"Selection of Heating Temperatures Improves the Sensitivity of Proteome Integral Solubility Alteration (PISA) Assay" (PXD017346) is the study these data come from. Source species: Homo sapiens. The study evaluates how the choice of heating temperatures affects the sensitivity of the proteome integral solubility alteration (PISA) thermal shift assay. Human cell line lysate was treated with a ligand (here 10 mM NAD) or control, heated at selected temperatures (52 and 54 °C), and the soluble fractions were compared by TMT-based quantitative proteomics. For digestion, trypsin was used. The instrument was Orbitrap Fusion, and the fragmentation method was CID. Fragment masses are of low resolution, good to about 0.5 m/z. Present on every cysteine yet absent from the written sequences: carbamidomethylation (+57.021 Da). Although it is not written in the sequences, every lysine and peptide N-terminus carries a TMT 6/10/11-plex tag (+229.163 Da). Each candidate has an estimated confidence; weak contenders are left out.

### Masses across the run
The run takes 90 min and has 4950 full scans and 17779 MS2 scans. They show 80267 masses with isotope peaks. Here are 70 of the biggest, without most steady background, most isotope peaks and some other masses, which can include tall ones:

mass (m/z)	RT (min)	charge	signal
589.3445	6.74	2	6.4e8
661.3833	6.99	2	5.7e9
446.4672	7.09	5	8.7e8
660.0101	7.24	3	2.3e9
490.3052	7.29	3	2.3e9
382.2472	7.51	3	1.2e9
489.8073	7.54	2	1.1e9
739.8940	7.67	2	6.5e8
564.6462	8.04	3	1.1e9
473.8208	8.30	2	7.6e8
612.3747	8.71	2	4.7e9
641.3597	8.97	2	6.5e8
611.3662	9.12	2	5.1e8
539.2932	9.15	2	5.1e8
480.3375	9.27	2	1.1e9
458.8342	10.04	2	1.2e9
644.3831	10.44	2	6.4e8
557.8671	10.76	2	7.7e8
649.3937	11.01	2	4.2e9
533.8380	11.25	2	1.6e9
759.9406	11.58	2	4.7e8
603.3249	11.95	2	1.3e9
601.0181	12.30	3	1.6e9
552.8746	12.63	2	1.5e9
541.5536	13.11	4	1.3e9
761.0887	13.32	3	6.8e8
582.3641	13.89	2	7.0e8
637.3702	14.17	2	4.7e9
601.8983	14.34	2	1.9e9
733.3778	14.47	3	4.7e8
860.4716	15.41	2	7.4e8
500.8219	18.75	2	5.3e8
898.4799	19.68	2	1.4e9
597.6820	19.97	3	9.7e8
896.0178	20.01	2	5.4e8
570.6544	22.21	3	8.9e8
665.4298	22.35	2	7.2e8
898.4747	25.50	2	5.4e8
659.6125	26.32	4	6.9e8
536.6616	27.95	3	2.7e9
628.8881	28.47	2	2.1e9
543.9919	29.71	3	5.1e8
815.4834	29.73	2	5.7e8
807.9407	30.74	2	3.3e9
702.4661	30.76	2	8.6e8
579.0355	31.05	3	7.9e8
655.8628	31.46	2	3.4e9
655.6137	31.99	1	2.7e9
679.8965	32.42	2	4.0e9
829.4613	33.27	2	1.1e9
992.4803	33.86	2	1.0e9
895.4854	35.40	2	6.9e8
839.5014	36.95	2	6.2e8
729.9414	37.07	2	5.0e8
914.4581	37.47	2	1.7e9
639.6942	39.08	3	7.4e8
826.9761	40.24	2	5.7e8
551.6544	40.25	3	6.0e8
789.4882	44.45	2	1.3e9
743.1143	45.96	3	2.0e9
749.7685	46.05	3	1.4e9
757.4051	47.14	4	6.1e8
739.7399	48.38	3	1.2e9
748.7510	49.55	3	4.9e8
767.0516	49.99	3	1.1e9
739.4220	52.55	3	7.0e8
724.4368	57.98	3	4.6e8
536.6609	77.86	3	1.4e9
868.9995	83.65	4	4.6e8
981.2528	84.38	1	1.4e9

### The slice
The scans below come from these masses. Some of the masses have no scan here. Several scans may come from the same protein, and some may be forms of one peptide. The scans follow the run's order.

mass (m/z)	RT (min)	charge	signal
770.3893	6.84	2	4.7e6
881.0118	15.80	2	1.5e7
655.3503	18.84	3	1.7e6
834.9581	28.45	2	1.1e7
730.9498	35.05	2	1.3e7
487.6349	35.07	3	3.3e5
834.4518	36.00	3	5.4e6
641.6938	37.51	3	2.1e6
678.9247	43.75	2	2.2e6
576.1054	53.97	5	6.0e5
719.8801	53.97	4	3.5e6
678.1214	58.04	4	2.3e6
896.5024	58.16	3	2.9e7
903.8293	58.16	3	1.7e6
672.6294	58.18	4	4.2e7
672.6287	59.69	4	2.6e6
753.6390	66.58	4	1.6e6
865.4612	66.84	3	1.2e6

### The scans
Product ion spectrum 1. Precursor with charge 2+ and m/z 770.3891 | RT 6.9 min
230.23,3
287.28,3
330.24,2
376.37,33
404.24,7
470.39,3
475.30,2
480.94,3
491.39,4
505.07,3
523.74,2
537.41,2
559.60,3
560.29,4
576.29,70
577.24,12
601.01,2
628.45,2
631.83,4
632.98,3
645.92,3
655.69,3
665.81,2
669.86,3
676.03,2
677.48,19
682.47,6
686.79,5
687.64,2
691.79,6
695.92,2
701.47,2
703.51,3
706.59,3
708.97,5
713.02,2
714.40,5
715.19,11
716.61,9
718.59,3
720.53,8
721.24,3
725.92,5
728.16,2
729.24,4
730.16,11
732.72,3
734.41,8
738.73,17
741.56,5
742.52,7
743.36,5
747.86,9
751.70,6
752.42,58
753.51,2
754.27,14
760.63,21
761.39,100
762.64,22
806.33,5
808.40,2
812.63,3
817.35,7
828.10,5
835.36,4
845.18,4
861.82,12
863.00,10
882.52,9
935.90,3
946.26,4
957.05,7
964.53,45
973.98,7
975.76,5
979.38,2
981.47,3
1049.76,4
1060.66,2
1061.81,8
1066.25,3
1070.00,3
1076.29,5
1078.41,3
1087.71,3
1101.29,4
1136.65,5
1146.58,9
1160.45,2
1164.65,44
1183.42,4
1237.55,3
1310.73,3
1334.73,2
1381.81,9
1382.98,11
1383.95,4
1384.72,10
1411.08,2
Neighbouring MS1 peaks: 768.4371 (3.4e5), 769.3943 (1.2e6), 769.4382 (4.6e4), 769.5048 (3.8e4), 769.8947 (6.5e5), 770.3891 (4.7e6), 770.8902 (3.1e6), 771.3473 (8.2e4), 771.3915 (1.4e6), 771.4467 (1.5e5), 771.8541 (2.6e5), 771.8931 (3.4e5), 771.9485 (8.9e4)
Call: SSGDGTEWDK
ID confidence: almost certain
Fragment matches: 376.37: y1; 404.24: b2; 491.39: y2; 576.29: b4; 577.24: b4 13C; 677.48: y3; 734.41: b6; 761.39: precursor-H2O^2; 964.53: y6; 1146.58: b9-H2O; 1164.65: b9

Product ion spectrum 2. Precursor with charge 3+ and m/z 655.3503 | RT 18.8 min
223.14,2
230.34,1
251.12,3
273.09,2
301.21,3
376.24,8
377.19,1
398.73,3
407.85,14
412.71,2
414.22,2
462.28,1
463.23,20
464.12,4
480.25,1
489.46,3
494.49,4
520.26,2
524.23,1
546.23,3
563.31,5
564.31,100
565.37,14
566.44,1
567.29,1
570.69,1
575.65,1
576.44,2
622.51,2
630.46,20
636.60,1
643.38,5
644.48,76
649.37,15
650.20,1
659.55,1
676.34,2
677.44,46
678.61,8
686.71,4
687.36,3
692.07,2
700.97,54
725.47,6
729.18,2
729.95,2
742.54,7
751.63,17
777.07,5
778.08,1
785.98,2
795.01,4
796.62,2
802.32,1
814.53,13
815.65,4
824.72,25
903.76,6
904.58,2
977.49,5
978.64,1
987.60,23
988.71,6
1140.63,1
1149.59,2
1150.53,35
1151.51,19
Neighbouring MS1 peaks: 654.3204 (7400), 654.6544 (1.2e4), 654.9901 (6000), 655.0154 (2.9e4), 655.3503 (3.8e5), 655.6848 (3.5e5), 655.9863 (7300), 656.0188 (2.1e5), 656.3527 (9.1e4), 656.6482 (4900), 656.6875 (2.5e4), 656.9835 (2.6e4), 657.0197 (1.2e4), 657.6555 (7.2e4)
Call: MYSNVYYHITSK
ID confidence: almost certain
Fragment matches: 376.24: y1; 377.19: y1 13C; 407.85: y5^2; 463.23: y2; 464.12: y2 13C; 489.46: y6^2; 494.49: b6^2; 564.31: y3; 565.37: y3 13C; 644.48: b8^2; 649.37: precursor-H2O^3; 677.44: y4; 678.61: y4 13C; 700.97: b9^2; 725.47: b4; 742.54: b10-H2O^2; 751.63: b10^2; 795.01: b11^2; 814.53: y5; 815.65: y5 13C; 977.49: y6; 978.64: y6 13C; 987.60: b6; 988.71: b6 13C; 1140.63: y7; 1150.53: b7; 1151.51: b7 13C

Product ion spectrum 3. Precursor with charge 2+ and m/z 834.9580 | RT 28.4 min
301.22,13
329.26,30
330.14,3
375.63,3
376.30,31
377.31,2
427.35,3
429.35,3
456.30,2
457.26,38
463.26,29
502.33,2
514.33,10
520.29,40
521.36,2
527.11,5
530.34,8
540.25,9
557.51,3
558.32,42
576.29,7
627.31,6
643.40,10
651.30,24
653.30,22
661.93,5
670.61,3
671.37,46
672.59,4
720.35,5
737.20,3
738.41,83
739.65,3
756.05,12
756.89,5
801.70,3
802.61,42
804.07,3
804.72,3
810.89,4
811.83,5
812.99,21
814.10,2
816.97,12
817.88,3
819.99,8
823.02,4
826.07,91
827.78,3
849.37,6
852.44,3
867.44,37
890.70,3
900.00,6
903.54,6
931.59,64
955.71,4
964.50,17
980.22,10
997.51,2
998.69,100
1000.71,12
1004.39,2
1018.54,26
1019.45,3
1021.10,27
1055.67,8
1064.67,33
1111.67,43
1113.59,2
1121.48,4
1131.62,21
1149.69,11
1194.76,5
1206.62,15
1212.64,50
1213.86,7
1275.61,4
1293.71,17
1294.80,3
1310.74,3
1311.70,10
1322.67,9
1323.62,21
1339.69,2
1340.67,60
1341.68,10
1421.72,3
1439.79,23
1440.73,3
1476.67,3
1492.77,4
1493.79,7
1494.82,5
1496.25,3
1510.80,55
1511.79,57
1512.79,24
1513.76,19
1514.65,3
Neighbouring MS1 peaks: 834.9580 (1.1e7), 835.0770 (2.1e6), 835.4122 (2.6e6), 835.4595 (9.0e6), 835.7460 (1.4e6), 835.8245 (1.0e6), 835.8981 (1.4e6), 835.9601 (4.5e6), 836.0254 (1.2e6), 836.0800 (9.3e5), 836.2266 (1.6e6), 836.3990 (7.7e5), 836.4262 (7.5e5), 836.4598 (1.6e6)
Call: VQTIMESMGSK
ID confidence: almost certain
Fragment matches: 301.22: a1; 329.26: b1; 376.30: y1; 377.31: y1 13C; 429.35: a2; 457.26: b2; 463.26: y2; 502.33: y3-H2O; 520.29: y3; 521.36: y3 13C; 530.34: a3; 540.25: b3-H2O; 558.32: b3; 643.40: a4; 651.30: y4; 653.30: b4-H2O; 671.37: b4; 720.35: y5-H2O; 738.41: y5; 802.61: b5; 826.07: precursor-H2O^2; 849.37: y6-H2O; 867.44: y6; 903.54: a6; 931.59: b6; 1018.54: b7; 1019.45: b7 13C; 1111.67: y8; 1131.62: b8-H2O; 1149.69: b8; 1206.62: b9; 1212.64: y9; 1275.61: b10-H2O; 1293.71: b10; 1294.80: b10 13C; 1322.67: y10-H2O; 1323.62: y10-NH3; 1340.67: y10; 1341.68: y10 13C

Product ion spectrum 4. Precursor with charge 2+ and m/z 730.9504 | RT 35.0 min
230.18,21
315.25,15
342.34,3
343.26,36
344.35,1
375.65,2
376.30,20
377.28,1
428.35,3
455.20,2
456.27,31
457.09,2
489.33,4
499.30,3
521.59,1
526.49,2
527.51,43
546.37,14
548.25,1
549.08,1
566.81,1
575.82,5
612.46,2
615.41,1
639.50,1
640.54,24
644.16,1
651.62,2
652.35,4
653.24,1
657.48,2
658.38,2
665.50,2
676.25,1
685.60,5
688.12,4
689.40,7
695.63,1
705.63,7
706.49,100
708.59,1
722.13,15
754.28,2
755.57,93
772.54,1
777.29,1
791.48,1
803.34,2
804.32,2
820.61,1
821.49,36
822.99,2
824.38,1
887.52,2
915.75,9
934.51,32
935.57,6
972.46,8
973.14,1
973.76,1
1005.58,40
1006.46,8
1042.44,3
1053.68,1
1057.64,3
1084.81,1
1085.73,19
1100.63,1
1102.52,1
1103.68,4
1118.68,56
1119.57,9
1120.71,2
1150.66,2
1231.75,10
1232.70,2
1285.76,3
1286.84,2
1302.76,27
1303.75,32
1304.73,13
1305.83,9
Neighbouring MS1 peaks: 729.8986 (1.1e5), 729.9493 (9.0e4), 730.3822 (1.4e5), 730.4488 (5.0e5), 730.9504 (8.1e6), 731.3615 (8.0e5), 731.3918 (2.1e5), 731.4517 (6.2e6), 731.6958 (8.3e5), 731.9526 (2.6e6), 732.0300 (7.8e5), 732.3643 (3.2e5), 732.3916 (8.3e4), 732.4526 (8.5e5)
Call: ILALDCGLK
ID confidence: almost certain
Fragment matches: 315.25: a1; 343.26: b1; 376.30: y1; 377.28: y1 13C; 428.35: a2; 456.27: b2; 457.09: b2 13C; 489.33: y2; 499.30: a3; 527.51: b3; 546.37: y3; 612.46: a4; 640.54: b4; 689.40: y4-NH3; 706.49: y4; 722.13: precursor-H2O^2; 755.57: b5; 821.49: y5; 887.52: a6; 915.75: b6; 934.51: y6; 935.57: y6 13C; 972.46: b7; 1005.58: y7; 1006.46: y7 13C; 1057.64: a8; 1085.73: b8; 1118.68: y8; 1119.57: y8 13C

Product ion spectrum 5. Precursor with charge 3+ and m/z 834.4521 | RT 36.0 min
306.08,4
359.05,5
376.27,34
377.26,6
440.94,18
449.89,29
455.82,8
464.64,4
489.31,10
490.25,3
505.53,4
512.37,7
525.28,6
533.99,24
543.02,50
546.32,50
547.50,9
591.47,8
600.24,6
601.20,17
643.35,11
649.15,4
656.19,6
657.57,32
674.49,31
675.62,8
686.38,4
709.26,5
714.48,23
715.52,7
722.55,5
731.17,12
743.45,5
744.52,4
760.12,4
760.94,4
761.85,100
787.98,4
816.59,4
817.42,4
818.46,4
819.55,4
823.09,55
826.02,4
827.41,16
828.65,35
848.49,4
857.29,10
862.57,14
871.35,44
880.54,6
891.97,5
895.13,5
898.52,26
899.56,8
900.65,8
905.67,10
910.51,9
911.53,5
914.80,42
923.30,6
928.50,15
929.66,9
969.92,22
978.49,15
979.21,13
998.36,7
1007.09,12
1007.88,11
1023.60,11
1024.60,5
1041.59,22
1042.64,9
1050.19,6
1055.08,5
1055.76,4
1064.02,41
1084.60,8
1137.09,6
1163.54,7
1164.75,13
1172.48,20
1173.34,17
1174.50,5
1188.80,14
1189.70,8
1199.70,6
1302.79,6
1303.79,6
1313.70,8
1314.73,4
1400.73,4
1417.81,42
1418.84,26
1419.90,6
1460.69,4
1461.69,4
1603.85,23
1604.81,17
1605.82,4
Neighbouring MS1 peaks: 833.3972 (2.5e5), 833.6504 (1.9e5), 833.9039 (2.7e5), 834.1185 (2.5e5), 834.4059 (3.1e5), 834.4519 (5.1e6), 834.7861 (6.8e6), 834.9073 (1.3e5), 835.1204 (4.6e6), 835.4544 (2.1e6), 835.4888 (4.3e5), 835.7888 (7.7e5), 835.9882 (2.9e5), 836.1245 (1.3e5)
Call: EQNLITLFNDGEHSQGLK
ID confidence: almost certain
Fragment matches: 376.27: y1; 377.26: y1 13C; 449.89: y6^2; 489.31: y2; 490.25: y2 13C; 543.02: y8^2; 546.32: y3; 547.50: y3 13C; 600.24: y9^2; 601.20: b3; 643.35: b9-H2O^2 or b9-NH3^2; 657.57: y10^2; 674.49: y4; 675.62: y4 13C; 686.38: a4; 714.48: b4; 715.52: b4 13C; 731.17: y11^2; 743.45: y5-H2O; 827.41: b5; 828.65: precursor-H2O^3; 871.35: b13^2; 880.54: y6-H2O; 898.52: y6; 899.56: y6 13C; 905.67: b14-H2O^2; 910.51: b6-H2O; 914.80: b14^2; 928.50: b6; 929.66: b6 13C; 978.49: b15^2; 1007.09: b16^2; 1023.60: b7-H2O; 1041.59: b7; 1042.64: b7 13C; 1064.02: b17^2; 1084.60: y8; 1188.80: b8; 1189.70: b8 13C; 1199.70: y9; 1302.79: b9; 1303.79: b9 13C; 1313.70: y10; 1314.73: y10 13C; 1400.73: b10-NH3; 1417.81: b10; 1418.84: b10 13C; 1460.69: y11; 1461.69: y11 13C; 1603.85: b12; 1604.81: b12 13C

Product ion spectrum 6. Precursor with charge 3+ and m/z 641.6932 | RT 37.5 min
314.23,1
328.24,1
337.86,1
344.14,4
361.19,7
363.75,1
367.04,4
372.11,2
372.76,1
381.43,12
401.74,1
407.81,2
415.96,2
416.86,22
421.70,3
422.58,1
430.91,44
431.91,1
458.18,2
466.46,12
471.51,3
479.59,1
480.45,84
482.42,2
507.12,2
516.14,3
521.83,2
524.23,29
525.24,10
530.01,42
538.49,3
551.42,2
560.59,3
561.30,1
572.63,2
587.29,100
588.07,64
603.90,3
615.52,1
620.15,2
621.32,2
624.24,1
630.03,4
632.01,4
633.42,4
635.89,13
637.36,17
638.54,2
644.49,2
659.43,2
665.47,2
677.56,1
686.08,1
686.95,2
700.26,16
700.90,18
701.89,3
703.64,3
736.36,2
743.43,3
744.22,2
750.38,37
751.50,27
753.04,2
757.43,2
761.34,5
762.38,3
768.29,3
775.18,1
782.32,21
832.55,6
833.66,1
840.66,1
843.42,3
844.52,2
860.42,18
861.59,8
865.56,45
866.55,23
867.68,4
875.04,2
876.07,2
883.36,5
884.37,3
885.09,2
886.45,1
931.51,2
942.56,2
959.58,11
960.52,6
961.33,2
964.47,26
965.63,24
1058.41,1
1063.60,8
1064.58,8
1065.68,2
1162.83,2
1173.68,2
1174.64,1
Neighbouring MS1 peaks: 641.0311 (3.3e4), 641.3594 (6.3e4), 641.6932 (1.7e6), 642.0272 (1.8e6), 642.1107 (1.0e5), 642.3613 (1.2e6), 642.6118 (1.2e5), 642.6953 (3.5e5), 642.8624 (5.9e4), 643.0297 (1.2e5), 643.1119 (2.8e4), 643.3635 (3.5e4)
Call: RGSSGSVVVDLLYWR
ID confidence: almost certain
Fragment matches: 344.14: y2-NH3; 361.19: y2; 381.43: b6^2; 430.91: b7^2; 480.45: b8^2; 524.23: y3; 525.24: y3 13C; 530.01: b9^2; 587.29: b10^2; 635.89: precursor-H2O^3; 637.36: y4; 638.54: y4 13C; 700.90: b12^2; 743.43: b6-H2O; 750.38: y5; 761.34: b6; 762.38: b6 13C; 782.32: b13^2; 843.42: b7-NH3; 844.52: b7-NH3 13C; 860.42: b7; 861.59: b7 13C; 865.56: y6; 866.55: y6 13C; 875.04: b14^2; 959.58: b8; 960.52: b8 13C; 964.47: y7; 1063.60: y8; 1173.68: b10; 1174.64: b10 13C

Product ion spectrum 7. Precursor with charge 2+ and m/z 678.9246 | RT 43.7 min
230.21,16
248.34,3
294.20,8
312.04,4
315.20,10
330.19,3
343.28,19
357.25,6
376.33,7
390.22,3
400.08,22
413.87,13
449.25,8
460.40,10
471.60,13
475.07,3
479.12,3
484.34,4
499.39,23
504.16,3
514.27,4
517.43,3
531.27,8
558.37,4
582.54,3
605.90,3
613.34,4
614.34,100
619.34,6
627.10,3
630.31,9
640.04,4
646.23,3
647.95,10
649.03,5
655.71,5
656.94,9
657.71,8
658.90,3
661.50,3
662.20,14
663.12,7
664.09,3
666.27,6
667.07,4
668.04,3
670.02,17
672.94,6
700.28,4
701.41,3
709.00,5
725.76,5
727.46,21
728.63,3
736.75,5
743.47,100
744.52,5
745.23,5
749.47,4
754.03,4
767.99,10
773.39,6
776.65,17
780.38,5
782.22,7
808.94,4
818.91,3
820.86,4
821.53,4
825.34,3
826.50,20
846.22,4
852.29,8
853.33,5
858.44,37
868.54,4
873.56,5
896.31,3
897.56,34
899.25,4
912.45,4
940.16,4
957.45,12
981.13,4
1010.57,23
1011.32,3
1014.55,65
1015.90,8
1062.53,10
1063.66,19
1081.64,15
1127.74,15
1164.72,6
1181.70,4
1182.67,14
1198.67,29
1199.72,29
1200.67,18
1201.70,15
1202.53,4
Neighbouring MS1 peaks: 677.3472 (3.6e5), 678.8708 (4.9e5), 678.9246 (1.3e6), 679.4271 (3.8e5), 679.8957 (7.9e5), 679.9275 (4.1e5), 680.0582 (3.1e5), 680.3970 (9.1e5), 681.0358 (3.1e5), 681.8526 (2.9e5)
Call: LGVDLVALATR
ID confidence: almost certain
Fragment matches: 315.20: a1; 330.19: y3-NH3; 343.28: b1; 460.40: y4; 499.39: b3; 514.27: y5-NH3; 531.27: y5; 613.34: y6-NH3; 614.34: b4; 630.31: y6; 670.02: precursor-H2O^2; 727.46: b5; 728.63: b5 13C; 743.47: y7; 744.52: y7 13C; 826.50: b6; 858.44: y8; 897.56: b7; 957.45: y9; 1010.57: b8; 1014.55: y10; 1063.66: b9-H2O; 1081.64: b9; 1164.72: b10-H2O; 1182.67: b10

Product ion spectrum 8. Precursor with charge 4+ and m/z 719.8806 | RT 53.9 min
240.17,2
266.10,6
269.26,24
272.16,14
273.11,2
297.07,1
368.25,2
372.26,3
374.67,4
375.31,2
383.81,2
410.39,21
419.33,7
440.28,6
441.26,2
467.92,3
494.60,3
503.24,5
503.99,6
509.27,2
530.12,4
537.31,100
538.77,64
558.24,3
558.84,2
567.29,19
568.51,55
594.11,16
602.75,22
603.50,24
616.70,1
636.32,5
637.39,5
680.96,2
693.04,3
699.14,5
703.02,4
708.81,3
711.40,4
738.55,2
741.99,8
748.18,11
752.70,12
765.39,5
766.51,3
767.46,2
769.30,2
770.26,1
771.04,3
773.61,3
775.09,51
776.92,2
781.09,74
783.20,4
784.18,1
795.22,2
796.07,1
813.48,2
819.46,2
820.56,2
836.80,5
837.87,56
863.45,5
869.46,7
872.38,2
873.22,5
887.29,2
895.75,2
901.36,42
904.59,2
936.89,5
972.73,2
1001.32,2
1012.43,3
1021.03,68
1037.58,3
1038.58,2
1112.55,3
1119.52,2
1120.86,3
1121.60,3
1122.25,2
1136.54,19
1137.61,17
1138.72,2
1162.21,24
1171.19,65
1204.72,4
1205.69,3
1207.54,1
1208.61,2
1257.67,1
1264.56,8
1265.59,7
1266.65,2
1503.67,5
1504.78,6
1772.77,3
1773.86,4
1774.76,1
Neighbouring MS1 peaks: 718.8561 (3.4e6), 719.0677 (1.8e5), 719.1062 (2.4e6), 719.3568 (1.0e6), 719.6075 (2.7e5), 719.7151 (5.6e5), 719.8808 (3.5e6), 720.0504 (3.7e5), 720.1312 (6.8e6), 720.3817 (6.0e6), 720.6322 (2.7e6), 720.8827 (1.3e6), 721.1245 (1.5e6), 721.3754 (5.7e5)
Call: AAPVPTAPAAGAPLMDFGNDFVPPAPR
ID confidence: almost certain
Fragment matches: 269.26: y5^2; 272.16: y2; 372.26: b2; 440.28: y4; 537.31: y5; 567.29: b11^2; 568.51: b4; 636.32: y6; 773.61: b15^2; 819.46: b7-H2O; 901.36: y17^2; 904.59: b17^2

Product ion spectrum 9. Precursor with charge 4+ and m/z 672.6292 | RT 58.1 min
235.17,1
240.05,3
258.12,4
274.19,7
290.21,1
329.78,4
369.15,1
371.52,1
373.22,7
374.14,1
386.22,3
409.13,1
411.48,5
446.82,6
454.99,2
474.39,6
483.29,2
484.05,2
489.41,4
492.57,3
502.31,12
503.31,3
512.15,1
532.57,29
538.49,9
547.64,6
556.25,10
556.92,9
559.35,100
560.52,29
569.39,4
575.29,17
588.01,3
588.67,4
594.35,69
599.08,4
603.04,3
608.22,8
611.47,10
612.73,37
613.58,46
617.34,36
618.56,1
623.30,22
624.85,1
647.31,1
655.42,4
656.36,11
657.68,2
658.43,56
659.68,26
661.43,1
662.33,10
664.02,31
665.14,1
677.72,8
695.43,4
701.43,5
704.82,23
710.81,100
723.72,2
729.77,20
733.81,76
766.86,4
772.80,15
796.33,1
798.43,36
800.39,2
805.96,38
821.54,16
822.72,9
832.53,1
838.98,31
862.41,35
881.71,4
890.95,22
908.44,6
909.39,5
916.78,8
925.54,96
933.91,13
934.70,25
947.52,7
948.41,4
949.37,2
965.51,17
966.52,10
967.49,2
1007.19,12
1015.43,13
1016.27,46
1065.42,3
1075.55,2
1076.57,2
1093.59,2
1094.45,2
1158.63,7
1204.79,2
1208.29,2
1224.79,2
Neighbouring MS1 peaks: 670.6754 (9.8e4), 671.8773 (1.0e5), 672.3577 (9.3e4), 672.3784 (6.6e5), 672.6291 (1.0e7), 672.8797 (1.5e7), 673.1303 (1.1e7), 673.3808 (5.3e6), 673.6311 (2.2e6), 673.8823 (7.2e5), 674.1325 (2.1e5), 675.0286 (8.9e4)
Call: LLREELQLLQEQGSYVGEVVR
ID confidence: almost certain
Fragment matches: 274.19: y2; 329.78: y6^2; 373.22: y3; 374.14: y3 13C; 411.48: y7^2; 454.99: y8^2; 492.57: b6^2; 502.31: y4; 503.31: y4 13C; 538.49: y10-H2O^2; 556.25: b7^2; 559.35: y5; 560.52: y5 13C; 612.73: b8^2 or b3; 658.43: y6; 733.81: b10^2; 798.43: b11^2; 821.54: y7; 822.72: y7 13C; 862.41: b12^2; 890.95: b13^2; 908.44: y8; 909.39: y8 13C; 933.91: b14^2; 947.52: y9-H2O; 948.41: y9-H2O 13C; 965.51: y9; 966.52: y9 13C; 1015.43: b15^2; 1065.42: b16^2; 1075.55: y10-H2O

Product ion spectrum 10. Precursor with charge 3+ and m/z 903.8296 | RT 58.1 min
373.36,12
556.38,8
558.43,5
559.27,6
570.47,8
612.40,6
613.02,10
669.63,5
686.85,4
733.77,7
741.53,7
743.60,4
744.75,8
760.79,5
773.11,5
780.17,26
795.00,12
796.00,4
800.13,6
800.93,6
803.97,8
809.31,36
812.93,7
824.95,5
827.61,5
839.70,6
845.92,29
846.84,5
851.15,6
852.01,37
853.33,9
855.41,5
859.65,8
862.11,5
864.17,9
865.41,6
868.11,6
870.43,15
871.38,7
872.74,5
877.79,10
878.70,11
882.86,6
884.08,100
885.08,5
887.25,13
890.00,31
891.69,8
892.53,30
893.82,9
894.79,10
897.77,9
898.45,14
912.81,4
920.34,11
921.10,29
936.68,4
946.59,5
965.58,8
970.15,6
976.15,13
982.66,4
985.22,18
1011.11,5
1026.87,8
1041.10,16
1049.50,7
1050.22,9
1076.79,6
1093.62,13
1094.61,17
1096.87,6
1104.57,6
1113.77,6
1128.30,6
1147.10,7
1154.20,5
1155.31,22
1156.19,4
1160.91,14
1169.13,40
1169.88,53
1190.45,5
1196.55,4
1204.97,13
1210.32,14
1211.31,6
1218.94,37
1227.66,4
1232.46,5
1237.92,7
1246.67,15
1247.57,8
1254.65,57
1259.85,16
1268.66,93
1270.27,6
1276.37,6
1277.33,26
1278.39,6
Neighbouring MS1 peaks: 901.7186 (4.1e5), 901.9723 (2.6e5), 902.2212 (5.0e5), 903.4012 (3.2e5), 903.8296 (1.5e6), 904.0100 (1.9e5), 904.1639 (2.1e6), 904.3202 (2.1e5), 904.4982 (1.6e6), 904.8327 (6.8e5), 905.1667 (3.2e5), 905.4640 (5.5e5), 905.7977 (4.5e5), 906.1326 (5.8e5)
Against scan 9, this peptide measures about 21.98 Da heavier. Shared peaks include that scan's y3, y5 and y9. Moved by the same mass, divided by the ion's charge: that scan's b11^2 to 809.31.
Call: LLREELQLLQEQGSYVGEVVR with a sodium ion in place of a proton (+21.982 Da) (unlocalised)
ID confidence: highly likely
Fragment matches: 373.36: y3; 559.27: y5; 612.40: b3; 613.02: b8^2; 686.85: y12^2; 741.53: b4; 743.60: y13^2; 809.31: b11^2; 864.17: y15^2 or b12-H2O^2; 870.43: b5; 871.38: b5 13C; 892.53: b13-H2O^2; 920.34: y16^2; 965.58: y9; 976.15: y17-H2O^2; 985.22: y17^2; 1049.50: y18^2; 1093.62: y10 or b7-H2O; 1094.61: b7-NH3; 1104.57: b17^2; 1169.13: b18^2; 1218.94: b19^2; 1268.66: b20^2

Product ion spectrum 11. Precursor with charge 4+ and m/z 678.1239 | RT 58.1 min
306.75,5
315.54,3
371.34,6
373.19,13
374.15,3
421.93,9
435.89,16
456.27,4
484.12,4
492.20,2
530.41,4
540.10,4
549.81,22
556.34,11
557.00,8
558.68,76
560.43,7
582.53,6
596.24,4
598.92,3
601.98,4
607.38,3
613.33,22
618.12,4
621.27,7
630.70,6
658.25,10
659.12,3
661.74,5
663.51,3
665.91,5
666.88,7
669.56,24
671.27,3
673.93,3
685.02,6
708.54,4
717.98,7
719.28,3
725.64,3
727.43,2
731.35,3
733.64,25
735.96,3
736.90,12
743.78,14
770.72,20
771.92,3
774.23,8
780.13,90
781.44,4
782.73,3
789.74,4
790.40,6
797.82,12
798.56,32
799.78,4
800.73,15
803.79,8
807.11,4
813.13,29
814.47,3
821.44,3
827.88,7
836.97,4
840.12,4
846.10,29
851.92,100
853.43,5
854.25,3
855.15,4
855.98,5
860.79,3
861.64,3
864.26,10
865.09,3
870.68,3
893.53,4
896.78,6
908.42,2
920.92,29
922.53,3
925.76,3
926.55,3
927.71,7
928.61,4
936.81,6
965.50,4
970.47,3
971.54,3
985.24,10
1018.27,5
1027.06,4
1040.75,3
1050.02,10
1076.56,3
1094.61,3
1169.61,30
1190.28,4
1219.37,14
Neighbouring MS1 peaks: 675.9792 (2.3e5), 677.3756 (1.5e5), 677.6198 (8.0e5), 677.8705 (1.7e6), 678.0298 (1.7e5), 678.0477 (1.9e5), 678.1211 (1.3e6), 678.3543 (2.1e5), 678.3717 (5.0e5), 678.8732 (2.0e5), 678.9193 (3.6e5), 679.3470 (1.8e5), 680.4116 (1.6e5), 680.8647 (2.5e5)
Call: none found

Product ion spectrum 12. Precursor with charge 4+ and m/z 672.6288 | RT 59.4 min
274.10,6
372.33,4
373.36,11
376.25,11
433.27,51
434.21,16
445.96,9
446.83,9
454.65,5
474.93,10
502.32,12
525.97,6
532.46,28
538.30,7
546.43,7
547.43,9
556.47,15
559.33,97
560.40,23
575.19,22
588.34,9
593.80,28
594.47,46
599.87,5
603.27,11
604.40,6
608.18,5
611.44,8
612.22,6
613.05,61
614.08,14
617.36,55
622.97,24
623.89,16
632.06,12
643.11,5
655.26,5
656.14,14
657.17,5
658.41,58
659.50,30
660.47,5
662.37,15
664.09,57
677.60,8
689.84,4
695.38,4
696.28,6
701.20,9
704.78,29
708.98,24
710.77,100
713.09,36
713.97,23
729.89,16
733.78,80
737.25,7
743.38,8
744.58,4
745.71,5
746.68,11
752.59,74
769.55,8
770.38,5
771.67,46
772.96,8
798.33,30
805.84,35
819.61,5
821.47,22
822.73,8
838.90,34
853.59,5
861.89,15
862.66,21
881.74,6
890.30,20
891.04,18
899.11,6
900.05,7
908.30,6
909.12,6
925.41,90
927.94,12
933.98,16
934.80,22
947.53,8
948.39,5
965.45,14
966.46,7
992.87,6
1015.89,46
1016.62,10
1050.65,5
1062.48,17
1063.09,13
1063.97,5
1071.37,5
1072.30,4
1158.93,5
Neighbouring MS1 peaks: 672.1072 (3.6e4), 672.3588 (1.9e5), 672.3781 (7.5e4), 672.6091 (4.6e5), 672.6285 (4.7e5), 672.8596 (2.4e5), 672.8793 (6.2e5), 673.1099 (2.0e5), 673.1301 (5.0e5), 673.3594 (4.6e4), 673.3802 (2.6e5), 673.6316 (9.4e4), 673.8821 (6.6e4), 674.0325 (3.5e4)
The same precursor as scan 9. Recurring here: scan 9's b15^2, y2, y3, y4, y5, y6, y7 and y9.
Call: LLREELQLLQEQGSYVGEVVR
ID confidence: almost certain
Fragment matches: 274.10: y2; 373.36: y3; 502.32: y4; 547.43: y10^2; 556.47: b7^2; 559.33: y5; 560.40: y5 13C; 594.47: b3-H2O; 613.05: b8^2; 658.41: y6; 659.50: y6 13C; 733.78: b10^2; 798.33: b11^2; 821.47: y7; 861.89: b12^2; 933.98: b14^2; 947.53: y9-H2O; 948.39: y9-H2O 13C; 965.45: y9; 966.46: y9 13C; 1015.89: b15^2

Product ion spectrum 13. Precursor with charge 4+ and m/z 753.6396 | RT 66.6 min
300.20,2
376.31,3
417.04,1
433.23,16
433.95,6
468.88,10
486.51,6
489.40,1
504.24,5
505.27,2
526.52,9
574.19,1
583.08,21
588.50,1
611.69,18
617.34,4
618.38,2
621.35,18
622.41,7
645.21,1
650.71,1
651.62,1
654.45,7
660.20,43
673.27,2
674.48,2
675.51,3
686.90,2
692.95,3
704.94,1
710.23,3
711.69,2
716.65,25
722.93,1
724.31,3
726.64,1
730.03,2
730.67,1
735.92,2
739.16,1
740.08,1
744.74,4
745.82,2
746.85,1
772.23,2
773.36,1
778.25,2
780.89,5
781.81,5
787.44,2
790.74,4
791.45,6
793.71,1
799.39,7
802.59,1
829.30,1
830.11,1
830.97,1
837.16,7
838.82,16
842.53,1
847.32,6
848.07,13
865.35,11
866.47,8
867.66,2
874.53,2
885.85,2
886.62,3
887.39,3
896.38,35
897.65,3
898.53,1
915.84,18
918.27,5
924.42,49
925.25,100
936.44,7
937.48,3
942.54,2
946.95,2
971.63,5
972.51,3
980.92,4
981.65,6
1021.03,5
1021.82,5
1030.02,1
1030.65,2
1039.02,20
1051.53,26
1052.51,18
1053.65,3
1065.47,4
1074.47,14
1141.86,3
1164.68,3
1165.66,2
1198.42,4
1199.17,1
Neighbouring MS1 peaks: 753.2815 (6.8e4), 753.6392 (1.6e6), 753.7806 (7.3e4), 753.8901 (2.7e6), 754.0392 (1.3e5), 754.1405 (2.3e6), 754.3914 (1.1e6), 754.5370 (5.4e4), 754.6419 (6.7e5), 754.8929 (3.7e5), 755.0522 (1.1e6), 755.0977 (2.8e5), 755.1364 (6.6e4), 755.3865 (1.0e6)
Call: LYDMIADLGDDELPHIPSGIINQSR
ID confidence: almost certain
Fragment matches: 433.23: b5^2; 468.88: b6^2; 504.24: y4; 505.27: y4 13C; 526.52: b7^2; 583.08: b8^2; 611.69: y11^2 or b9^2; 617.34: y5; 618.38: y5 13C; 621.35: b3; 622.41: b3 13C; 660.20: y12^2; 716.65: y13^2 or y20^3; 780.89: y14^2; 787.44: y7; 865.35: b5; 866.47: b5 13C; 896.38: y16^2 or b14^2; 915.84: y17-H2O^2 or y17-NH3^2; 924.42: y17^2; 936.44: b6; 937.48: b6 13C; 971.63: y9; 972.51: y9 13C; 1021.03: b16^2; 1051.53: b7; 1052.51: b7 13C; 1074.47: y20^2; 1164.68: b8; 1165.66: b8 13C

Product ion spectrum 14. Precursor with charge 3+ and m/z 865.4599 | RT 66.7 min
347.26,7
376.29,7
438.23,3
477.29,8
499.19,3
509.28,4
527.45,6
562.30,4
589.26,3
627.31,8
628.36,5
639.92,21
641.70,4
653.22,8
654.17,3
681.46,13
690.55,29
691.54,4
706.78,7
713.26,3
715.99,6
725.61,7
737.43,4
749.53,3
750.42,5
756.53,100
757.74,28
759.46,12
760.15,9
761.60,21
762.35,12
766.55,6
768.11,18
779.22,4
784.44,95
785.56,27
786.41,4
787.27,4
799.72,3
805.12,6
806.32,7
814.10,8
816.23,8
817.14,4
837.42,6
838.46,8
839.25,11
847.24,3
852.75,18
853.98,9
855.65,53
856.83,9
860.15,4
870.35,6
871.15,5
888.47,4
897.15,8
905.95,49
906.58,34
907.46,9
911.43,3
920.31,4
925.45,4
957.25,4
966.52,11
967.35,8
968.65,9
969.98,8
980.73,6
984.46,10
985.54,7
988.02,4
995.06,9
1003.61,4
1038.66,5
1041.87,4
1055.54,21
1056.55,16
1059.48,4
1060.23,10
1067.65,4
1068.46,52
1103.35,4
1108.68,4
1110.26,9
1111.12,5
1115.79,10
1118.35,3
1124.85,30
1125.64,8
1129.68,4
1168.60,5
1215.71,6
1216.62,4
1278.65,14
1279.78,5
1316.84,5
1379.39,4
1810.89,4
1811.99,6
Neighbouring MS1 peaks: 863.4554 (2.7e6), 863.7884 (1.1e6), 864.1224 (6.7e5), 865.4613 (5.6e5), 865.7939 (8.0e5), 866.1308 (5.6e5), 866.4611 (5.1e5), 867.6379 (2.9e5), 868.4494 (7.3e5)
Call: ALNVEPD[Dehydrated]GTGLTCSLAPNIISQL
ID confidence: about even
Lower-ranked matches: ALNVEPDGT[Dehydrated]GLTCSLAPNIISQL, less likely
These differ only in where the modification sits.
Fragment matches for the leading candidate: 347.26: y3; 627.31: b4; 639.92: b11^2; 681.46: b12-H2O^2; 690.55: b12^2; 756.53: b5; 761.60: b13-H2O^2; 784.44: y7; 785.56: y7 13C; 837.42: y8-H2O; 838.46: y8-NH3; 855.65: y8; 856.83: y8 13C; 897.15: b16-H2O^2; 905.95: b16^2; 968.65: y9; 1038.66: y10-NH3; 1055.54: y10; 1056.55: y10 13C; 1068.46: b19^2; 1108.68: b9; 1115.79: b20-H2O^2; 1124.85: b20^2; 1215.71: y11; 1216.62: y11 13C; 1278.65: b11; 1279.78: b11 13C; 1316.84: y12; 1810.89: b16

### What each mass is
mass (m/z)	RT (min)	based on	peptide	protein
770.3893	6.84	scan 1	SSGDGTEWDK	STRN3
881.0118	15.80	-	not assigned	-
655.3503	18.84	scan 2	MYSNVYYHITSK	CHAMP1
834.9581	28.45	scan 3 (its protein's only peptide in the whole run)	VQTIMESMGSK	PAAT (rests on one peptide)
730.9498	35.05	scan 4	ILALDCGLK	CAD
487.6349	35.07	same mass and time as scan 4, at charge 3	ILALDCGLK	CAD
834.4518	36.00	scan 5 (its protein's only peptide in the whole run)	EQNLITLFNDGEHSQGLK	EDRF1 (rests on one peptide)
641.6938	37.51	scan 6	RGSSGSVVVDLLYWR	RTN4
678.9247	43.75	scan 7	LGVDLVALATR	CAD
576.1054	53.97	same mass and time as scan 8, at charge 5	AAPVPTAPAAGAPLMDFGNDFVPPAPR	RTN4 (or a close relative)
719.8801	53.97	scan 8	AAPVPTAPAAGAPLMDFGNDFVPPAPR	RTN4 (or a close relative)
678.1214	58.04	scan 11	not assigned	-
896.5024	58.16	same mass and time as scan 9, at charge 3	LLREELQLLQEQGSYVGEVVR	PSMC5
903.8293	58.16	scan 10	LLREELQLLQEQGSYVGEVVR + a sodium ion in place of a proton (+21.982 Da) (site open)	PSMC5
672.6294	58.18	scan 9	LLREELQLLQEQGSYVGEVVR	PSMC5
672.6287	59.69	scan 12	LLREELQLLQEQGSYVGEVVR	PSMC5
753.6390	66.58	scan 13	LYDMIADLGDDELPHIPSGIINQSR	STRN3
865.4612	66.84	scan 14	ALNVEPD[Dehydrated]GTGLTCSLAPNIISQL (site uncertain)	PRDX5

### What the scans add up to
- Scans 1 and 13: 2 peptides of Striatin-3 (STRN3, Q13033). These scans cover residues 322-331 and 373-397 of its 797 residues.
- Scans 4 and 7: 2 peptides of Multifunctional protein CAD (CAD, P27708). These scans cover residues 178-186 and 1230-1240 of its 2225 residues.
- Scans 6 and 8: 2 peptides of Isoform B of Reticulon-4 (RTN4, Q9NQC3-2). These scans cover residues 65-91 and 179-193 of its 373 residues. 1 of the peptides could also come from a close relative.